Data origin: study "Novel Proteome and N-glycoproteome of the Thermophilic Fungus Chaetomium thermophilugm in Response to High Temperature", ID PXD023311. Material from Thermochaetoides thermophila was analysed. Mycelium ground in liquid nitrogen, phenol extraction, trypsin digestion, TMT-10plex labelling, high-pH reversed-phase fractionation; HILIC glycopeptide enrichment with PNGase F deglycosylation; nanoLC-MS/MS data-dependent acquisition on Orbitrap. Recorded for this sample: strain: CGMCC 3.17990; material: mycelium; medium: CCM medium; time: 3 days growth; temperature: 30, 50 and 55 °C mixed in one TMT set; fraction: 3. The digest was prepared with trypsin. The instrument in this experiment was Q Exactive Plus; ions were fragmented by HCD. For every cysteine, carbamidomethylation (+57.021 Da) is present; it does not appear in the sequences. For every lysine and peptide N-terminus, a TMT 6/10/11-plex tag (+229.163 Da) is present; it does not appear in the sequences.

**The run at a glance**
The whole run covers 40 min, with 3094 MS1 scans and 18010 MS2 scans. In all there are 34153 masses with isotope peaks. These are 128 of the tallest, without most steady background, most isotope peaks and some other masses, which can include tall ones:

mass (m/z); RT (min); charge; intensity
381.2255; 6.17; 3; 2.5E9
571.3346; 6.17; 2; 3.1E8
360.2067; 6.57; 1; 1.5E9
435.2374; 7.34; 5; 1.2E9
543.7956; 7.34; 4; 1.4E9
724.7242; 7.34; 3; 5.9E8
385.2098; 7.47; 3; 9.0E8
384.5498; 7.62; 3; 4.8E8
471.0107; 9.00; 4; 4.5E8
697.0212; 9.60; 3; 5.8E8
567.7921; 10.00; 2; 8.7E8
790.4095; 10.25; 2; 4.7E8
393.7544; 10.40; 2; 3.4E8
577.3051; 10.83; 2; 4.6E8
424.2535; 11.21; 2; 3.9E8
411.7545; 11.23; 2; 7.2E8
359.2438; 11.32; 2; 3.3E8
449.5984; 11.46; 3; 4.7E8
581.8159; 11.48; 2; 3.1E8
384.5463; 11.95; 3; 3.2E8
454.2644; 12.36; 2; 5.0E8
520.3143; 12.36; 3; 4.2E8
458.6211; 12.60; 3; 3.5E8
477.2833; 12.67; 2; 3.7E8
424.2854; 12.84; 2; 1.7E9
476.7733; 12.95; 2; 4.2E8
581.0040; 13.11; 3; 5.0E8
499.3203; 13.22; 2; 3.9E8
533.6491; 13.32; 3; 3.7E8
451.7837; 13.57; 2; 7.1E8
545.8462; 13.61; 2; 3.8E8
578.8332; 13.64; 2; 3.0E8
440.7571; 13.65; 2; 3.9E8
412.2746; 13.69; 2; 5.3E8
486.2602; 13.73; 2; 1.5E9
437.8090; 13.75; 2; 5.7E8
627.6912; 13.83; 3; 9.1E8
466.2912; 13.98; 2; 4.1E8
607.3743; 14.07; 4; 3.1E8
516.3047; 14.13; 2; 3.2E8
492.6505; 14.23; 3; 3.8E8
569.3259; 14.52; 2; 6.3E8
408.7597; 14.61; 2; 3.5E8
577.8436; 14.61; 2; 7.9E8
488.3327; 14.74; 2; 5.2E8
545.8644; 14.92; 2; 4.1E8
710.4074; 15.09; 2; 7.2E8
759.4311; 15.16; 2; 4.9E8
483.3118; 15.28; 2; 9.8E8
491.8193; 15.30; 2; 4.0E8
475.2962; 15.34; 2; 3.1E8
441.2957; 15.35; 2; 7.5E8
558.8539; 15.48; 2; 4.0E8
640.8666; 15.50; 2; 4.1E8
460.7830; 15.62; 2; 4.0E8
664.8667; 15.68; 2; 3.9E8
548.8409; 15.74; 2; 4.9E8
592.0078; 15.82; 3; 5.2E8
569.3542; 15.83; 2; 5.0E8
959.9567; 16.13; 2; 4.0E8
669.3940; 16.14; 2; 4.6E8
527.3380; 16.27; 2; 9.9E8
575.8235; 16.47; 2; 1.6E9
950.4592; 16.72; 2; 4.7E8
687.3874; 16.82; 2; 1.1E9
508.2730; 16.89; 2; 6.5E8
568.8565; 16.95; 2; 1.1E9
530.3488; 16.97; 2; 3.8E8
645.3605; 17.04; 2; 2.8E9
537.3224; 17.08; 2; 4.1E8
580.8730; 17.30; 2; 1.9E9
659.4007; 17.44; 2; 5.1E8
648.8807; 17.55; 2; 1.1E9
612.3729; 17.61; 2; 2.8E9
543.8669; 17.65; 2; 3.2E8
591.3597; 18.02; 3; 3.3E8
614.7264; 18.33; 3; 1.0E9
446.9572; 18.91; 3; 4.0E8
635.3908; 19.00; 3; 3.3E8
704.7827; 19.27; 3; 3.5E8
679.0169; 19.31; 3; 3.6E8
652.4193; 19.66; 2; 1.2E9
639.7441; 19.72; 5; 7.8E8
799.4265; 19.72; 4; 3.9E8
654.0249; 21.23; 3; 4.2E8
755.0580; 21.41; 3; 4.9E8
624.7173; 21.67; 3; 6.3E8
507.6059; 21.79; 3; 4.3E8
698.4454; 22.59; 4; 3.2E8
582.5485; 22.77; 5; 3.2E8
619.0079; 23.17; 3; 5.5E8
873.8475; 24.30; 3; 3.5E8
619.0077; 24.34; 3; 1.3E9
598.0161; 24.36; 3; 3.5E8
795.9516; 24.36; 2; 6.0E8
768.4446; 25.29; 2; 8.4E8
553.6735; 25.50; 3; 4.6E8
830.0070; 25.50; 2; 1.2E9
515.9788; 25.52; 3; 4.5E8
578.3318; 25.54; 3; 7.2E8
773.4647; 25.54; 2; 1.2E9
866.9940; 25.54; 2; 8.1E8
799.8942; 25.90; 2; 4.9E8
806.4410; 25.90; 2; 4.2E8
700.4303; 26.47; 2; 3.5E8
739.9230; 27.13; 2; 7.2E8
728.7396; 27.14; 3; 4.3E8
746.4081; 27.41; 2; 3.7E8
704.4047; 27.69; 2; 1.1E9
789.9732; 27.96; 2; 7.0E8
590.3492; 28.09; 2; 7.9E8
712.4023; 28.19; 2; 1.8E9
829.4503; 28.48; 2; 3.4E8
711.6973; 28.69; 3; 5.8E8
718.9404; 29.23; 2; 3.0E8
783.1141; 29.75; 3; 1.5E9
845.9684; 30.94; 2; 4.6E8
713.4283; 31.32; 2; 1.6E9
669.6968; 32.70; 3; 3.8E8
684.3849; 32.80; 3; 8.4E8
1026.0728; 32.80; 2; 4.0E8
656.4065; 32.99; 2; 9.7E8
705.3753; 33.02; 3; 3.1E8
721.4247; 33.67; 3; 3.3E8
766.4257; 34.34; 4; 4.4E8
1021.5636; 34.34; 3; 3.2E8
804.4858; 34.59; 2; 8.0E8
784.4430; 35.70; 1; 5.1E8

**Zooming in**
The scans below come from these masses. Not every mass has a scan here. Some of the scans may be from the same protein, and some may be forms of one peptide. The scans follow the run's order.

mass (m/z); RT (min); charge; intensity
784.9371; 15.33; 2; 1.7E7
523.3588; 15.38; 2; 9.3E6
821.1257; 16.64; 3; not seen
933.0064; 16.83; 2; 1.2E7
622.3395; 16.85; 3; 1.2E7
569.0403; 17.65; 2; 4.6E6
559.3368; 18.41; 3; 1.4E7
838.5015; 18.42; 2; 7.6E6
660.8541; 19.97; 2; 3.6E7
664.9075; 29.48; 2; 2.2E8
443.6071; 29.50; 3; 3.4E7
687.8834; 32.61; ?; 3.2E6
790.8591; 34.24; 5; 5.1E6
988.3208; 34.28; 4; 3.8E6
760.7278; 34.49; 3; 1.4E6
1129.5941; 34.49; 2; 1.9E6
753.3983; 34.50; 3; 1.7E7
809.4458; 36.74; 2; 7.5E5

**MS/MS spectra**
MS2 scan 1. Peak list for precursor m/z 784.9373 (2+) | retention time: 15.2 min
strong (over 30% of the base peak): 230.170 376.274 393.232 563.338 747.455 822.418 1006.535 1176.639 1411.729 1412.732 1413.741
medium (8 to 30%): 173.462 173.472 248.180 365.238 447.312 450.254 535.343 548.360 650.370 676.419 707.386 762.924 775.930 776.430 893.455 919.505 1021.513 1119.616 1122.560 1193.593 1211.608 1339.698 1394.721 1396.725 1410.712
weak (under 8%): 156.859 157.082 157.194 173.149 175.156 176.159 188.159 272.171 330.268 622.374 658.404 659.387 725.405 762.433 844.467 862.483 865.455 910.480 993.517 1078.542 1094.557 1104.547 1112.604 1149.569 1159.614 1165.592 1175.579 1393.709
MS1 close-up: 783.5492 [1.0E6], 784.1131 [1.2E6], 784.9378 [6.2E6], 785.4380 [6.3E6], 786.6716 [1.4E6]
Fragment ions:
mz,ion
230.17,whole tag
365.24,a1
376.27,y1
393.23,b1
447.31,y2
450.25,b2
535.34,a3
548.36,y3
563.34,b3
622.37,a4
650.37,b4
658.40,y4-H2O
659.39,y4-NH3
676.42,y4
707.39,b5
747.46,y5
775.93,p-H2O²⁺
776.43,p-NH3²⁺
822.42,b6
844.47,y6-H2O
862.48,y6
865.46,a7
893.46,b7
919.51,y7
993.52,a8
1006.54,y8
1021.51,b8
1104.55,b9-H2O
1119.62,y9
1122.56,b9
1159.61,y10-NH3
1175.58,b10-H2O
1176.64,y10
1193.59,b10
Suggested sequence: YGLSGDAQTAK (near certain, 99%)

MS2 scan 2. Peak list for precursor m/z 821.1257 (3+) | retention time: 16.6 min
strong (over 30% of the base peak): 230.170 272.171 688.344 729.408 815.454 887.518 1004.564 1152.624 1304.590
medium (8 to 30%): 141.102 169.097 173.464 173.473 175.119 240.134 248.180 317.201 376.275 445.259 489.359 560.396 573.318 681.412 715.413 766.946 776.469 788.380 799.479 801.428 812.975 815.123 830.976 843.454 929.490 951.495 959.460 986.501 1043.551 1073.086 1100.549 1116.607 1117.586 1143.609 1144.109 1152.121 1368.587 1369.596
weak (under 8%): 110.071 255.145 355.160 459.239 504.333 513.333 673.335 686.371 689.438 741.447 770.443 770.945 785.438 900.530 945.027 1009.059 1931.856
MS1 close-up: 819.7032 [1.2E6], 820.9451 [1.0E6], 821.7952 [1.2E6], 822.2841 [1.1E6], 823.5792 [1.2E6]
Fragment ions:
mz,ion
230.17,whole tag
317.20,b1
376.28,y1
445.26,b2
489.36,y2
560.40,y3
573.32,b3
681.41,y8²⁺
688.34,b4
689.44,y4
729.41,b9²⁺
766.95,y10²⁺
776.47,y5
801.43,b5
815.12,p-H2O³⁺
815.45,p-NH3³⁺
830.98,y11²⁺
843.45,b11²⁺
887.52,y12²⁺
929.49,b6
945.03,y13²⁺
951.50,b13²⁺
986.50,b7
1004.56,y7
1009.06,y14²⁺
1043.55,b15²⁺
1073.09,y15²⁺
1100.55,b8
Suggested sequence: SQQDIQGNKPMSEALK (near certain, 99%)

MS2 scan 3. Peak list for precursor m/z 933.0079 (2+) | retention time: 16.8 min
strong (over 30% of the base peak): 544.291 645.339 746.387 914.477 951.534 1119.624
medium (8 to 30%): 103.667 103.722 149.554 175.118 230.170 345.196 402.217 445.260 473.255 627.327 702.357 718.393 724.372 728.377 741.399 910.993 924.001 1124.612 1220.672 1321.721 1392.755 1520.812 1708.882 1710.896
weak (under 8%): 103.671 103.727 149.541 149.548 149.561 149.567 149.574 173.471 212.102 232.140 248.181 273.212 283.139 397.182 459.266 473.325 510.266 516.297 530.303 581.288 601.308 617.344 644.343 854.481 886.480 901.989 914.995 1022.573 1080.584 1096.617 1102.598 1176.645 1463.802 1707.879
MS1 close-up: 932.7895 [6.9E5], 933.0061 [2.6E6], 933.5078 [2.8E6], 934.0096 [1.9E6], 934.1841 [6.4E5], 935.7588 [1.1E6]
Fragment ions:
mz,ion
175.12,y1
212.10,int PN
230.17,whole tag
232.14,y2
283.14,int PNA
345.20,b1
397.18,int PNAN
402.22,b2
445.26,a3
459.27,y4
473.26,b3
510.27,int PNANI
516.30,a4
530.30,y5
544.29,b4
617.34,a5
627.33,b5-H2O
644.34,y6
645.34,b5
718.39,a6
724.37,y7-NH3
728.38,b6-H2O
741.40,y7
746.39,b6
854.48,y8
886.48,a8
914.48,b8
924.00,p-H2O²⁺
951.53,y9
1022.57,y10
1096.62,a10
1102.60,y11-NH3
1119.62,y11
1124.61,b10
1220.67,y12
1321.72,y13
1392.76,y14
1463.80,y15
Suggested sequence: DGAATTPAPLPNANIGR (near certain, 99%)

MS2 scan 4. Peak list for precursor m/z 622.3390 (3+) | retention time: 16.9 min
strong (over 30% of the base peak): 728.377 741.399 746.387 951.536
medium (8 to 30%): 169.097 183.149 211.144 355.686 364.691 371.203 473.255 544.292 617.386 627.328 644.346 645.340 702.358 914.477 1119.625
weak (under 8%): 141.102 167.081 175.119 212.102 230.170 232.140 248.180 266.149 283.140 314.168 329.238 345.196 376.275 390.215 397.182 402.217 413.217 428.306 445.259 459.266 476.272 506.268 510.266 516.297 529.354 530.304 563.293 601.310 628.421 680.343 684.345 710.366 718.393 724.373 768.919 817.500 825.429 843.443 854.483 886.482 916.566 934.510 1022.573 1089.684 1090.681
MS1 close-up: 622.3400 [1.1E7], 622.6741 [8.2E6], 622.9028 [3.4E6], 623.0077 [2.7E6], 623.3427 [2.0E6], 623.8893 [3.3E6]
Same neutral mass as scan 3, in a different charge state and at about the same time. The peaks in common include that scan's y4, y5, y6, y7, y8, y9, y10 and y11.
Fragment ions:
mz,ion
141.10,int PA-CO
169.10,int PA
175.12,y1
183.15,int PL-CO
211.14,int PL
212.10,int PN
230.17,whole tag
232.14,y2
266.15,int PAP
283.14,int PNA
345.20,b1
371.20,y7²⁺
397.18,int PNAN
402.22,b2
445.26,a3
459.27,y4
473.26,b3
476.27,y9²⁺
510.27,int PNANI
516.30,a4
530.30,y5
544.29,b4
627.33,b5-H2O
644.35,y6
645.34,b5
718.39,a6
724.37,y7-NH3
728.38,b6-H2O
741.40,y7
746.39,b6
825.43,b7-H2O
843.44,b7
854.48,y8
886.48,a8
914.48,b8
934.51,y9-NH3
951.54,y9
1022.57,y10
1119.63,y11
Suggested sequence: DGAATTPAPLPNANIGR (near certain, 99%)

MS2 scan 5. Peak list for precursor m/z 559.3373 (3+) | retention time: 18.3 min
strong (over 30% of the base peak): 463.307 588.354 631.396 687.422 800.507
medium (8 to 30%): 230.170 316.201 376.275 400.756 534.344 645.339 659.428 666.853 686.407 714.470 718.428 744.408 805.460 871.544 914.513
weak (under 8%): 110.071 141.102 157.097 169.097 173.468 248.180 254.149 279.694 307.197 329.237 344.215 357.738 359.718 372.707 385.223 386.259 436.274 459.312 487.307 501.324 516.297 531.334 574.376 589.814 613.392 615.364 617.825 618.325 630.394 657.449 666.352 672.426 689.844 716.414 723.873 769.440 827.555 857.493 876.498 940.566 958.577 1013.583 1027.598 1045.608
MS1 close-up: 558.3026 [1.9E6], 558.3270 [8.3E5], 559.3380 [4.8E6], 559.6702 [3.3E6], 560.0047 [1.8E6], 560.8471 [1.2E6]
Fragment ions:
mz,ion
141.10,int PA-CO
157.10,int GV
169.10,int PA
230.17,whole tag
307.20,y4-H2O²⁺
316.20,y4²⁺
329.24,b1
359.72,y5²⁺
376.28,y1
463.31,y2
531.33,b3
534.34,y3
588.35,b4
613.39,y4-H2O
631.40,y4
659.43,a5
687.42,b5
718.43,y5
800.51,b6
805.46,y6
871.54,b7
876.50,y7
940.57,b8-H2O
958.58,b8
1027.60,b9-H2O
1045.61,b9
Suggested sequence: VTTGVLASSPASK (near certain, 99%)

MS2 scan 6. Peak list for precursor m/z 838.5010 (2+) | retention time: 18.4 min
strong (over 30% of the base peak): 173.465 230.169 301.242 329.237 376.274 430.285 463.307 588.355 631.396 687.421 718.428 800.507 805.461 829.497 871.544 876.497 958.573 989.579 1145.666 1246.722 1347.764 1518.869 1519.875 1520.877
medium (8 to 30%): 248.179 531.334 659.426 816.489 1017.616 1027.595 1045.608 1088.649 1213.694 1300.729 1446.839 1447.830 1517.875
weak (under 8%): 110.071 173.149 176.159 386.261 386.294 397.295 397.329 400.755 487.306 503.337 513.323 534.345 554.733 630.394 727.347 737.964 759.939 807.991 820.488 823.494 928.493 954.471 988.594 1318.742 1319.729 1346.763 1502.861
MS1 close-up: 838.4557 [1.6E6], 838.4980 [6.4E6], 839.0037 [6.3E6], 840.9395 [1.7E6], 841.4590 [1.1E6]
The same neutral mass as scan 5, in a different charge state and at about the same time. Shared peaks include scan 5's b9, y1, y2, y3, y4, y5, y6 and y7.
Fragment ions:
mz,ion
230.17,whole tag
301.24,a1
329.24,b1
376.27,y1
430.29,b2
463.31,y2
503.34,a3
513.32,b3-H2O
531.33,b3
534.35,y3
588.36,b4
631.40,y4
659.43,a5
687.42,b5
718.43,y5
800.51,b6
805.46,y6
829.50,p-H2O²⁺
871.54,b7
876.50,y7
958.57,b8
989.58,y8
1017.62,a9
1027.60,b9-H2O
1045.61,b9
1088.65,y9
1145.67,y10
1213.69,b11
1246.72,y11
1300.73,b12
1347.76,y12
Suggested sequence: VTTGVLASSPASK (near certain, 99%)

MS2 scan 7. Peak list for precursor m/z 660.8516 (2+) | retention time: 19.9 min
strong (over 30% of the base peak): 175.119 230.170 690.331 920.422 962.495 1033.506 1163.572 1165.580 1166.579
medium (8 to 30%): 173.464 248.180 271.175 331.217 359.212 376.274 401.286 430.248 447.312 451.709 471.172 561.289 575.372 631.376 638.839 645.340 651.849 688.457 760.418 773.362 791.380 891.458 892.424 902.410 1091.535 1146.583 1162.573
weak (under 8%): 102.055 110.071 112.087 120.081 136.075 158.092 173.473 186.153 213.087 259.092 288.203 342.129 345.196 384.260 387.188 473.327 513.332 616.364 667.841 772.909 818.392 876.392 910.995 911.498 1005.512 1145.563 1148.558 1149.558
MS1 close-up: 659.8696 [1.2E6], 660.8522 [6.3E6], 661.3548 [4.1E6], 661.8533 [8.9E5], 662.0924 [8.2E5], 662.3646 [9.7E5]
Fragment ions:
mz,ion
102.06,imm(E)
112.09,imm(R-NH3)
158.09,y1-NH3
175.12,y1
230.17,whole tag
271.18,y2-NH3
288.20,y2
331.22,a1
359.21,b1
384.26,y3-NH3
401.29,y3
430.25,b2
561.29,b3
631.38,y5
651.85,p-H2O²⁺
690.33,b4
760.42,y6
773.36,b5-H2O
791.38,b5
891.46,y7
892.42,a6
902.41,b6-H2O
920.42,b6
962.50,y8
1005.51,a7
1033.51,b7
1146.58,b8
Suggested sequence: EAMETELIR (near certain, 99%)

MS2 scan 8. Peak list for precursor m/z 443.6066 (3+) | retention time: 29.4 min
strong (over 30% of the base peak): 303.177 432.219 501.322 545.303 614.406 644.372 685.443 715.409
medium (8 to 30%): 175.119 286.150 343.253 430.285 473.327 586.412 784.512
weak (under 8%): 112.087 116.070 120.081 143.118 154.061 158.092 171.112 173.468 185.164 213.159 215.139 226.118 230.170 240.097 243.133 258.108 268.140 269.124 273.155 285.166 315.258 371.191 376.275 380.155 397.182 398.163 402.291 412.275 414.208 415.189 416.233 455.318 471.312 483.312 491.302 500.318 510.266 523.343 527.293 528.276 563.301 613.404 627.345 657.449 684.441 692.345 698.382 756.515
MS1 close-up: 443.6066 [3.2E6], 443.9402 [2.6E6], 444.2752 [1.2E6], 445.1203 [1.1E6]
Fragment ions:
mz,ion
112.09,imm(R-NH3)
143.12,int AV-CO
158.09,y1-NH3
171.11,int AV
175.12,y1
185.16,int VL-CO
213.16,int VL
215.14,int LE-CO
230.17,whole tag
240.10,int EQ-H2O
243.13,int LE
258.11,int EQ
273.16,y4²⁺
285.17,y2-H2O
286.15,y2-NH3
303.18,y2
315.26,a1
343.25,b1
371.19,int LEQ
402.29,a2
412.28,b2-H2O
414.21,y3-H2O
415.19,y3-NH3
430.29,b2
432.22,y3
473.33,a3
483.31,b3-H2O
501.32,b3
527.29,y4-H2O
528.28,y4-NH3
545.30,y4
586.41,a4
614.41,b4
627.35,y5-NH3
644.37,y5
657.45,a5
685.44,b5
698.38,y6-NH3
715.41,y6
756.52,a6
784.51,b6
Suggested sequence: LSALAVLEQR (near certain, 99%)

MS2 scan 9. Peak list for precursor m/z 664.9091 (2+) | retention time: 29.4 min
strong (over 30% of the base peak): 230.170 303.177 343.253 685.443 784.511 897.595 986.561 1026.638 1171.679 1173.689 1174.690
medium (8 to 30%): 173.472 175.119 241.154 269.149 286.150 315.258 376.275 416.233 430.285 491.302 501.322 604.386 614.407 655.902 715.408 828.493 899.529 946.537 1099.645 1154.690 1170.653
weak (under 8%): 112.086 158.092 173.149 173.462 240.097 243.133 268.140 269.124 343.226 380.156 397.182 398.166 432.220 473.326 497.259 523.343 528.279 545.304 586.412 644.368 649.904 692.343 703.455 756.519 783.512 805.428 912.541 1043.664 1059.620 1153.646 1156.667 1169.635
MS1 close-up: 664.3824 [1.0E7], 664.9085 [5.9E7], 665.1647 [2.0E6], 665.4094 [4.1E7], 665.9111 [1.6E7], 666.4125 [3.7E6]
Same neutral mass as scan 8, in a different charge state and at about the same time. Shared peaks include scan 8's b5, b6, y1, y2, y3, y4, y5 and y6.
Fragment ions:
mz,ion
112.09,imm(R-NH3)
158.09,y1-NH3
175.12,y1
230.17,whole tag
243.13,int LE
286.15,y2-NH3
303.18,y2
315.26,a1
343.25,b1
430.29,b2
432.22,y3
473.33,a3
501.32,b3
528.28,y4-NH3
545.30,y4
586.41,a4
614.41,b4
644.37,y5
655.90,p-H2O²⁺
685.44,b5
715.41,y6
756.52,a6
784.51,b6
828.49,y7
897.60,b7
899.53,y8
986.56,y9
1026.64,b8
1154.69,b9
Suggested sequence: LSALAVLEQR (near certain, 99%)

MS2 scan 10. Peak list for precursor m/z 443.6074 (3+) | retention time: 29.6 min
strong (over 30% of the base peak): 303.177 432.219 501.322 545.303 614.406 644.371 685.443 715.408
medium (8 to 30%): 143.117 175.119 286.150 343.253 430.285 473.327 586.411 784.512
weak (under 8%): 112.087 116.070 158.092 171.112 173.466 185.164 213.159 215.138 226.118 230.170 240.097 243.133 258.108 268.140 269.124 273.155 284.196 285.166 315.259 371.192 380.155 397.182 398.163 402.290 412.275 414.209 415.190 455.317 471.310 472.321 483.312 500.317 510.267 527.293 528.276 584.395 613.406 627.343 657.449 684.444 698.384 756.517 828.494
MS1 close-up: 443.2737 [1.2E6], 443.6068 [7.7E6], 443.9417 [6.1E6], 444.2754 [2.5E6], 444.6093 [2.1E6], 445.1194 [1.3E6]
The same precursor as scan 8 and at about the same time. The peaks in common include that scan's b6, y1, y2, y3, y4, y4²⁺, y5 and y6.
Fragment ions:
mz,ion
112.09,imm(R-NH3)
143.12,int AV-CO
158.09,y1-NH3
171.11,int AV
175.12,y1
185.16,int VL-CO
213.16,int VL
215.14,int LE-CO
230.17,whole tag
240.10,int EQ-H2O
243.13,int LE
258.11,int EQ
273.16,y4²⁺
284.20,int LAV
285.17,y2-H2O
286.15,y2-NH3
303.18,y2
315.26,a1
343.25,b1
371.19,int LEQ
402.29,a2
412.28,b2-H2O
414.21,y3-H2O
415.19,y3-NH3
430.29,b2
432.22,y3
473.33,a3
483.31,b3-H2O
501.32,b3
527.29,y4-H2O
528.28,y4-NH3
545.30,y4
586.41,a4
614.41,b4
627.34,y5-NH3
644.37,y5
657.45,a5
685.44,b5
698.38,y6-NH3
715.41,y6
756.52,a6
784.51,b6
828.49,y7
Suggested sequence: LSALAVLEQR (near certain, 99%)

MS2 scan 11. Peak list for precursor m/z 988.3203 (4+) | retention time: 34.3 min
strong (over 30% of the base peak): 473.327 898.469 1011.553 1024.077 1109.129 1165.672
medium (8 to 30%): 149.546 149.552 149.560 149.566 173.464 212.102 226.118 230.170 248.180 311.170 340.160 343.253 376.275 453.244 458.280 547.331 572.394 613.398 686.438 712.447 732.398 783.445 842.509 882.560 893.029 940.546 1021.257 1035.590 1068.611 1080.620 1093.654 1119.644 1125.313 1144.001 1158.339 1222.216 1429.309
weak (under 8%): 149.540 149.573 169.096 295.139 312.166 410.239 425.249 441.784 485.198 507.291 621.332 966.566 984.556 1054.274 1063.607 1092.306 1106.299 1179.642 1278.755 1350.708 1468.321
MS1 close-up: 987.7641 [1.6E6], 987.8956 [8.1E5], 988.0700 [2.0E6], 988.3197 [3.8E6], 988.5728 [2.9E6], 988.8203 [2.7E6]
Fragment ions:
mz,ion
212.10,int PN
230.17,whole tag
311.17,int NPV
343.25,b1
376.28,y1
410.24,int PVNV
441.78,y6²⁺
473.33,y2
507.29,int PVNVP
547.33,y8²⁺
572.39,y3
613.40,b7²⁺
621.33,int PNPVNV
686.44,y4
712.45,b9²⁺
842.51,b11²⁺
882.56,y6
893.03,b12²⁺
966.57,b13²⁺
1024.08,b14²⁺
1080.62,b15²⁺
1093.65,y8
1109.13,b16²⁺
1165.67,b17²⁺
1222.22,b18²⁺
1278.76,b19²⁺
1468.32,b23-H2O²⁺
Suggested sequence: LPVTVEKPTPYTFDLGLLLANDPNPVNVPK picked at isotope +1 (very likely, 90%) or LPVTVEKPTPYTFDLGLLLAN(+0.98)DPNPVNVPK (long shot, 10%)
A deamidated peptide is hard to tell from a heavier isotope of the unmodified one.

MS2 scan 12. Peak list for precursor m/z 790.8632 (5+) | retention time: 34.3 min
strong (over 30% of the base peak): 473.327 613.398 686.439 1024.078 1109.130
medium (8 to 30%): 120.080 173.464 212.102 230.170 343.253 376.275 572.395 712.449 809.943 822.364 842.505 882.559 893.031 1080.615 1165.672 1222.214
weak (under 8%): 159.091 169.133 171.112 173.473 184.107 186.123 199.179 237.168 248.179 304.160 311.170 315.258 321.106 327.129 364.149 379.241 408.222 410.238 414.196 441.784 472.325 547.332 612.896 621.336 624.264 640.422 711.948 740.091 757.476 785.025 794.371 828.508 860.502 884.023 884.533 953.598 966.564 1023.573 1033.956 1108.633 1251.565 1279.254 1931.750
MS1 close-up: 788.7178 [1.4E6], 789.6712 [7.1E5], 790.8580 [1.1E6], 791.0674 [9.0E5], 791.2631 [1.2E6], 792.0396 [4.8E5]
Fragment ions:
mz,ion
120.08,imm(F)
171.11,int LG
184.11,int PN-CO
212.10,int PN
230.17,whole tag
237.17,y2²⁺
311.17,int NPV
315.26,a1
327.13,int NDP
343.25,b1
364.15,int TFD
376.28,y1
408.22,int PNPV
410.24,int PVNV
414.20,int LAND
441.78,y6²⁺
473.33,y2
547.33,y8²⁺
572.40,y3
613.40,b7²⁺
621.34,int PNPVNV
624.26,int PYTFD
640.42,b4
686.44,y4
712.45,b9²⁺
842.51,b11²⁺
882.56,y6
884.02,b12-H2O²⁺
893.03,b12²⁺
966.56,b13²⁺
1024.08,b14²⁺
1080.62,b15²⁺
1109.13,b16²⁺
1165.67,b17²⁺
1222.21,b18²⁺
Suggested sequence: LPVTVEKPTPYTFDLGLLLANDPNPVNVPK picked at isotope +1 (very likely, 85%)

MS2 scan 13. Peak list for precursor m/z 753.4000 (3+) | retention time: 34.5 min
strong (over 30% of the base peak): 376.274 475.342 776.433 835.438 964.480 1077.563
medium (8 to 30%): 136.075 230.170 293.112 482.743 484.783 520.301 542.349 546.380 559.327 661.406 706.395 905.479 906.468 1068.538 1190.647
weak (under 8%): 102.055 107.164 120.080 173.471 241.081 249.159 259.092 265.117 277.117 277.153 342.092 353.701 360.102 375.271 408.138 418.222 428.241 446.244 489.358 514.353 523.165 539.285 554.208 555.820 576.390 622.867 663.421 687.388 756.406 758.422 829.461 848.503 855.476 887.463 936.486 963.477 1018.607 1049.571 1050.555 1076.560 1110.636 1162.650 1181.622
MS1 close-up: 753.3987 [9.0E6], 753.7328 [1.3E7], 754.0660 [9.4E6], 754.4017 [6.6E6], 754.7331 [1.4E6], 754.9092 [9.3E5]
Fragment ions:
mz,ion
102.06,imm(E)
120.08,imm(F)
136.08,imm(Y)
230.17,whole tag
241.08,int EE-H2O
249.16,int LY-CO
259.09,int EE
265.12,int YE-CO
277.12,int FE
277.15,int LY
293.11,int YE
342.09,int EDD-H2O
360.10,int EDD
376.27,y1
408.14,int YED
446.24,b2
475.34,y2
523.17,int YEDD
546.38,y3
559.33,b3
661.41,y4
706.40,b4
758.42,y5-H2O
776.43,y5
835.44,b5
887.46,y6-H2O
905.48,y6
936.49,a6
964.48,b6
1049.57,a7
1068.54,y7
1077.56,b7
1162.65,a8
1181.62,y8
1190.65,b8
Suggested sequence: ESLFEELLYEDDAVK (near certain, 99%)

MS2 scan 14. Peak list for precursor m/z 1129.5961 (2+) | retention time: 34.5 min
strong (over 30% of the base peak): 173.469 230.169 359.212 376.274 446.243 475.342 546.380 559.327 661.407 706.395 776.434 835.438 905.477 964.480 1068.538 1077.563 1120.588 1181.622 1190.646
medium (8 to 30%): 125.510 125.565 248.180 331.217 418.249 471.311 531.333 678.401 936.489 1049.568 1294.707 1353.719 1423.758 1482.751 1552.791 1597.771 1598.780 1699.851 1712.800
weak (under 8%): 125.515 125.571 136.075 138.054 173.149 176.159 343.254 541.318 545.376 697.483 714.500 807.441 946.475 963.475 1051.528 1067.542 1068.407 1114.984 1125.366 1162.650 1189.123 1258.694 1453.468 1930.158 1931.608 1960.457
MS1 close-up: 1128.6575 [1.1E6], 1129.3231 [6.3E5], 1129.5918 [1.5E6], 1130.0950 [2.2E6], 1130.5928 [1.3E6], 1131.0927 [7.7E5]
The same neutral mass as scan 13, at another charge and at about the same time. Recurring here: that scan's y1, y2, y3, y4, y5, y6, y7 and y8.
Fragment ions:
mz,ion
136.08,imm(Y)
230.17,whole tag
331.22,a1
359.21,b1
376.27,y1
418.25,a2
446.24,b2
475.34,y2
531.33,a3
541.32,b3-H2O
546.38,y3
559.33,b3
661.41,y4
678.40,a4
706.40,b4
776.43,y5
807.44,a5
835.44,b5
905.48,y6
936.49,a6
946.48,b6-H2O
964.48,b6
1049.57,a7
1068.54,y7
1077.56,b7
1120.59,p-H2O²⁺
1162.65,a8
1181.62,y8
1190.65,b8
1294.71,y9
1353.72,b9
1423.76,y10
1482.75,b10
1552.79,y11
1597.77,b11
1598.78,b11 isotope
1699.85,y12
1712.80,b12
Suggested sequence: ESLFEELLYEDDAVK (near certain, 99%)

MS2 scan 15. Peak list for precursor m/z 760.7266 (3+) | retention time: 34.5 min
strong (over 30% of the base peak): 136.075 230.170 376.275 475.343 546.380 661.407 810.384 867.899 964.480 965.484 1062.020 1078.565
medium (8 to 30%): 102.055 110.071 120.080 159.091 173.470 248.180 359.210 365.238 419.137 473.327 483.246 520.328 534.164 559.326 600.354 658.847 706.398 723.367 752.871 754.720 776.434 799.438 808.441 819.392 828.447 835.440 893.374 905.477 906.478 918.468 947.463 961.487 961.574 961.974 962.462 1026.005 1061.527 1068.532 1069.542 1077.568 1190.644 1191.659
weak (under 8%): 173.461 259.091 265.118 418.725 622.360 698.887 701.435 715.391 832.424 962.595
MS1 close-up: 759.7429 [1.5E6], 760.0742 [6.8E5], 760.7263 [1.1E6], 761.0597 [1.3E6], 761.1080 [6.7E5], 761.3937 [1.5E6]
Compared with scan 13, the neutral mass is about 21.98 Da heavier. Recurring here: that scan's b6, b7, b8, y1, y2, y3, y4 and y5.
Fragment ions:
mz,ion
102.06,imm(E)
120.08,imm(F)
136.08,imm(Y)
230.17,whole tag
359.21,b1
376.28,y1
475.34,y2
546.38,y3
559.33,b3
658.85,y9²⁺
661.41,y4
706.40,b4
723.37,y10²⁺
754.72,p-H2O³⁺
776.43,y5
835.44,b5
961.49,y14²⁺
964.48,b6
1077.57,b7
1190.64,b8
Suggested sequence: ESLFEELLYEDDAVK and a sodium ion in place of a proton (+21.982 Da), position not fixed by the fragments (very likely, 90%)

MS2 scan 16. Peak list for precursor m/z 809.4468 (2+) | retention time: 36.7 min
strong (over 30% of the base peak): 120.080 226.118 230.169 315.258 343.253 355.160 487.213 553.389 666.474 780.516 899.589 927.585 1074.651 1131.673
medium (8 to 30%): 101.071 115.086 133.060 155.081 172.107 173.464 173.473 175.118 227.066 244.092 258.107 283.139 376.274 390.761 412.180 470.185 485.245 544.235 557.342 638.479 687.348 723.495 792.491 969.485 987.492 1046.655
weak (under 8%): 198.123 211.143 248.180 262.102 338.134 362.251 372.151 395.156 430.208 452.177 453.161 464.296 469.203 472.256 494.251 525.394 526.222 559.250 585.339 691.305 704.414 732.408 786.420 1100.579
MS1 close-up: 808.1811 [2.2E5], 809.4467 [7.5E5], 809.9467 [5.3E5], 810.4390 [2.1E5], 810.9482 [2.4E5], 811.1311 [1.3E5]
Fragment ions:
mz,ion
101.07,imm(Q)
120.08,imm(F)
133.06,y1
155.08,int GP
198.12,int PQ-CO
211.14,int PL
226.12,int PQ
230.17,whole tag
244.09,y2-H2O
258.11,int QE
262.10,y2
283.14,int GPQ
315.26,a1
343.25,b1
355.16,int PQE
372.15,y3-H2O
412.18,int GPQE
430.21,int FGPQ
469.20,y4-H2O
470.19,y4-NH3
487.21,y4
525.39,a3
526.22,y5-H2O
544.24,y5
553.39,b3
585.34,int PLIGGF
638.48,a4
666.47,b4
691.31,y6
723.50,b5
780.52,b6
899.59,a7
927.59,b7
1046.66,a8
1074.65,b8
1131.67,b9
Suggested sequence: IPLIGGFFGPQEN (near certain, 99%)

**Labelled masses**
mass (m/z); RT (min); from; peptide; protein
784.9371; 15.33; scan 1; YGLSGDAQTAK; Putative ABC transporter protein (G0SH54)
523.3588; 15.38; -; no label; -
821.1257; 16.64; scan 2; SQQDIQGNKPMSEALK; dynamin GTPase (G0SER5)
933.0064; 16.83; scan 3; DGAATTPAPLPNANIGR; dynamin GTPase (G0SER5)
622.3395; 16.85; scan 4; DGAATTPAPLPNANIGR; dynamin GTPase (G0SER5)
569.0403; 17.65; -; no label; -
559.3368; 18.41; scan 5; VTTGVLASSPASK; Putative ABC transporter protein (G0SH54)
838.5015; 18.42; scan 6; VTTGVLASSPASK; Putative ABC transporter protein (G0SH54)
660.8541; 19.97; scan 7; EAMETELIR; dynamin GTPase (G0SER5)
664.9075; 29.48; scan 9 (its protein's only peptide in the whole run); LSALAVLEQR; Probable electron transfer flavoprotein subunit alpha (G0S648) (rests on one peptide)
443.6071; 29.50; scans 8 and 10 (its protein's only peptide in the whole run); LSALAVLEQR; Probable electron transfer flavoprotein subunit alpha (G0S648) (rests on one peptide)
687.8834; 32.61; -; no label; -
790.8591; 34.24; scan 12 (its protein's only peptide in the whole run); LPVTVEKPTPYTFDLGLLLANDPNPVNVPK picked at isotope +1; HT_0057260 (rests on one peptide)
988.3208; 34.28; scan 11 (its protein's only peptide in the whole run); LPVTVEKPTPYTFDLGLLLANDPNPVNVPK picked at isotope +1; HT_0057260 (rests on one peptide)
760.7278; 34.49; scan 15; ESLFEELLYEDDAVK and a sodium ion in place of a proton (+21.982 Da), position not fixed by the fragments; dynamin GTPase (G0SER5)
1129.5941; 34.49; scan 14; ESLFEELLYEDDAVK; dynamin GTPase (G0SER5)
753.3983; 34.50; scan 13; ESLFEELLYEDDAVK; dynamin GTPase (G0SER5)
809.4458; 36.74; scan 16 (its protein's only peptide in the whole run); IPLIGGFFGPQEN; Oligopeptide transporter protein (G0SI59) (rests on one peptide)

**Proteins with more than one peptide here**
- Scans 1, 5 and 6: 2 peptides of Putative ABC transporter protein (CTHT_0068740, G0SH54, Chaetomium thermophilum). These scans cover residues 79-91 and 513-523 of its 625 residues.
- Scans 2, 3, 4, 7, 13, 14 and 15: 4 peptides of dynamin GTPase (CTHT_0059440, G0SER5, Chaetomium thermophilum). These scans cover residues 243-258, 622-638, 697-705 and 750-764 of its 788 residues.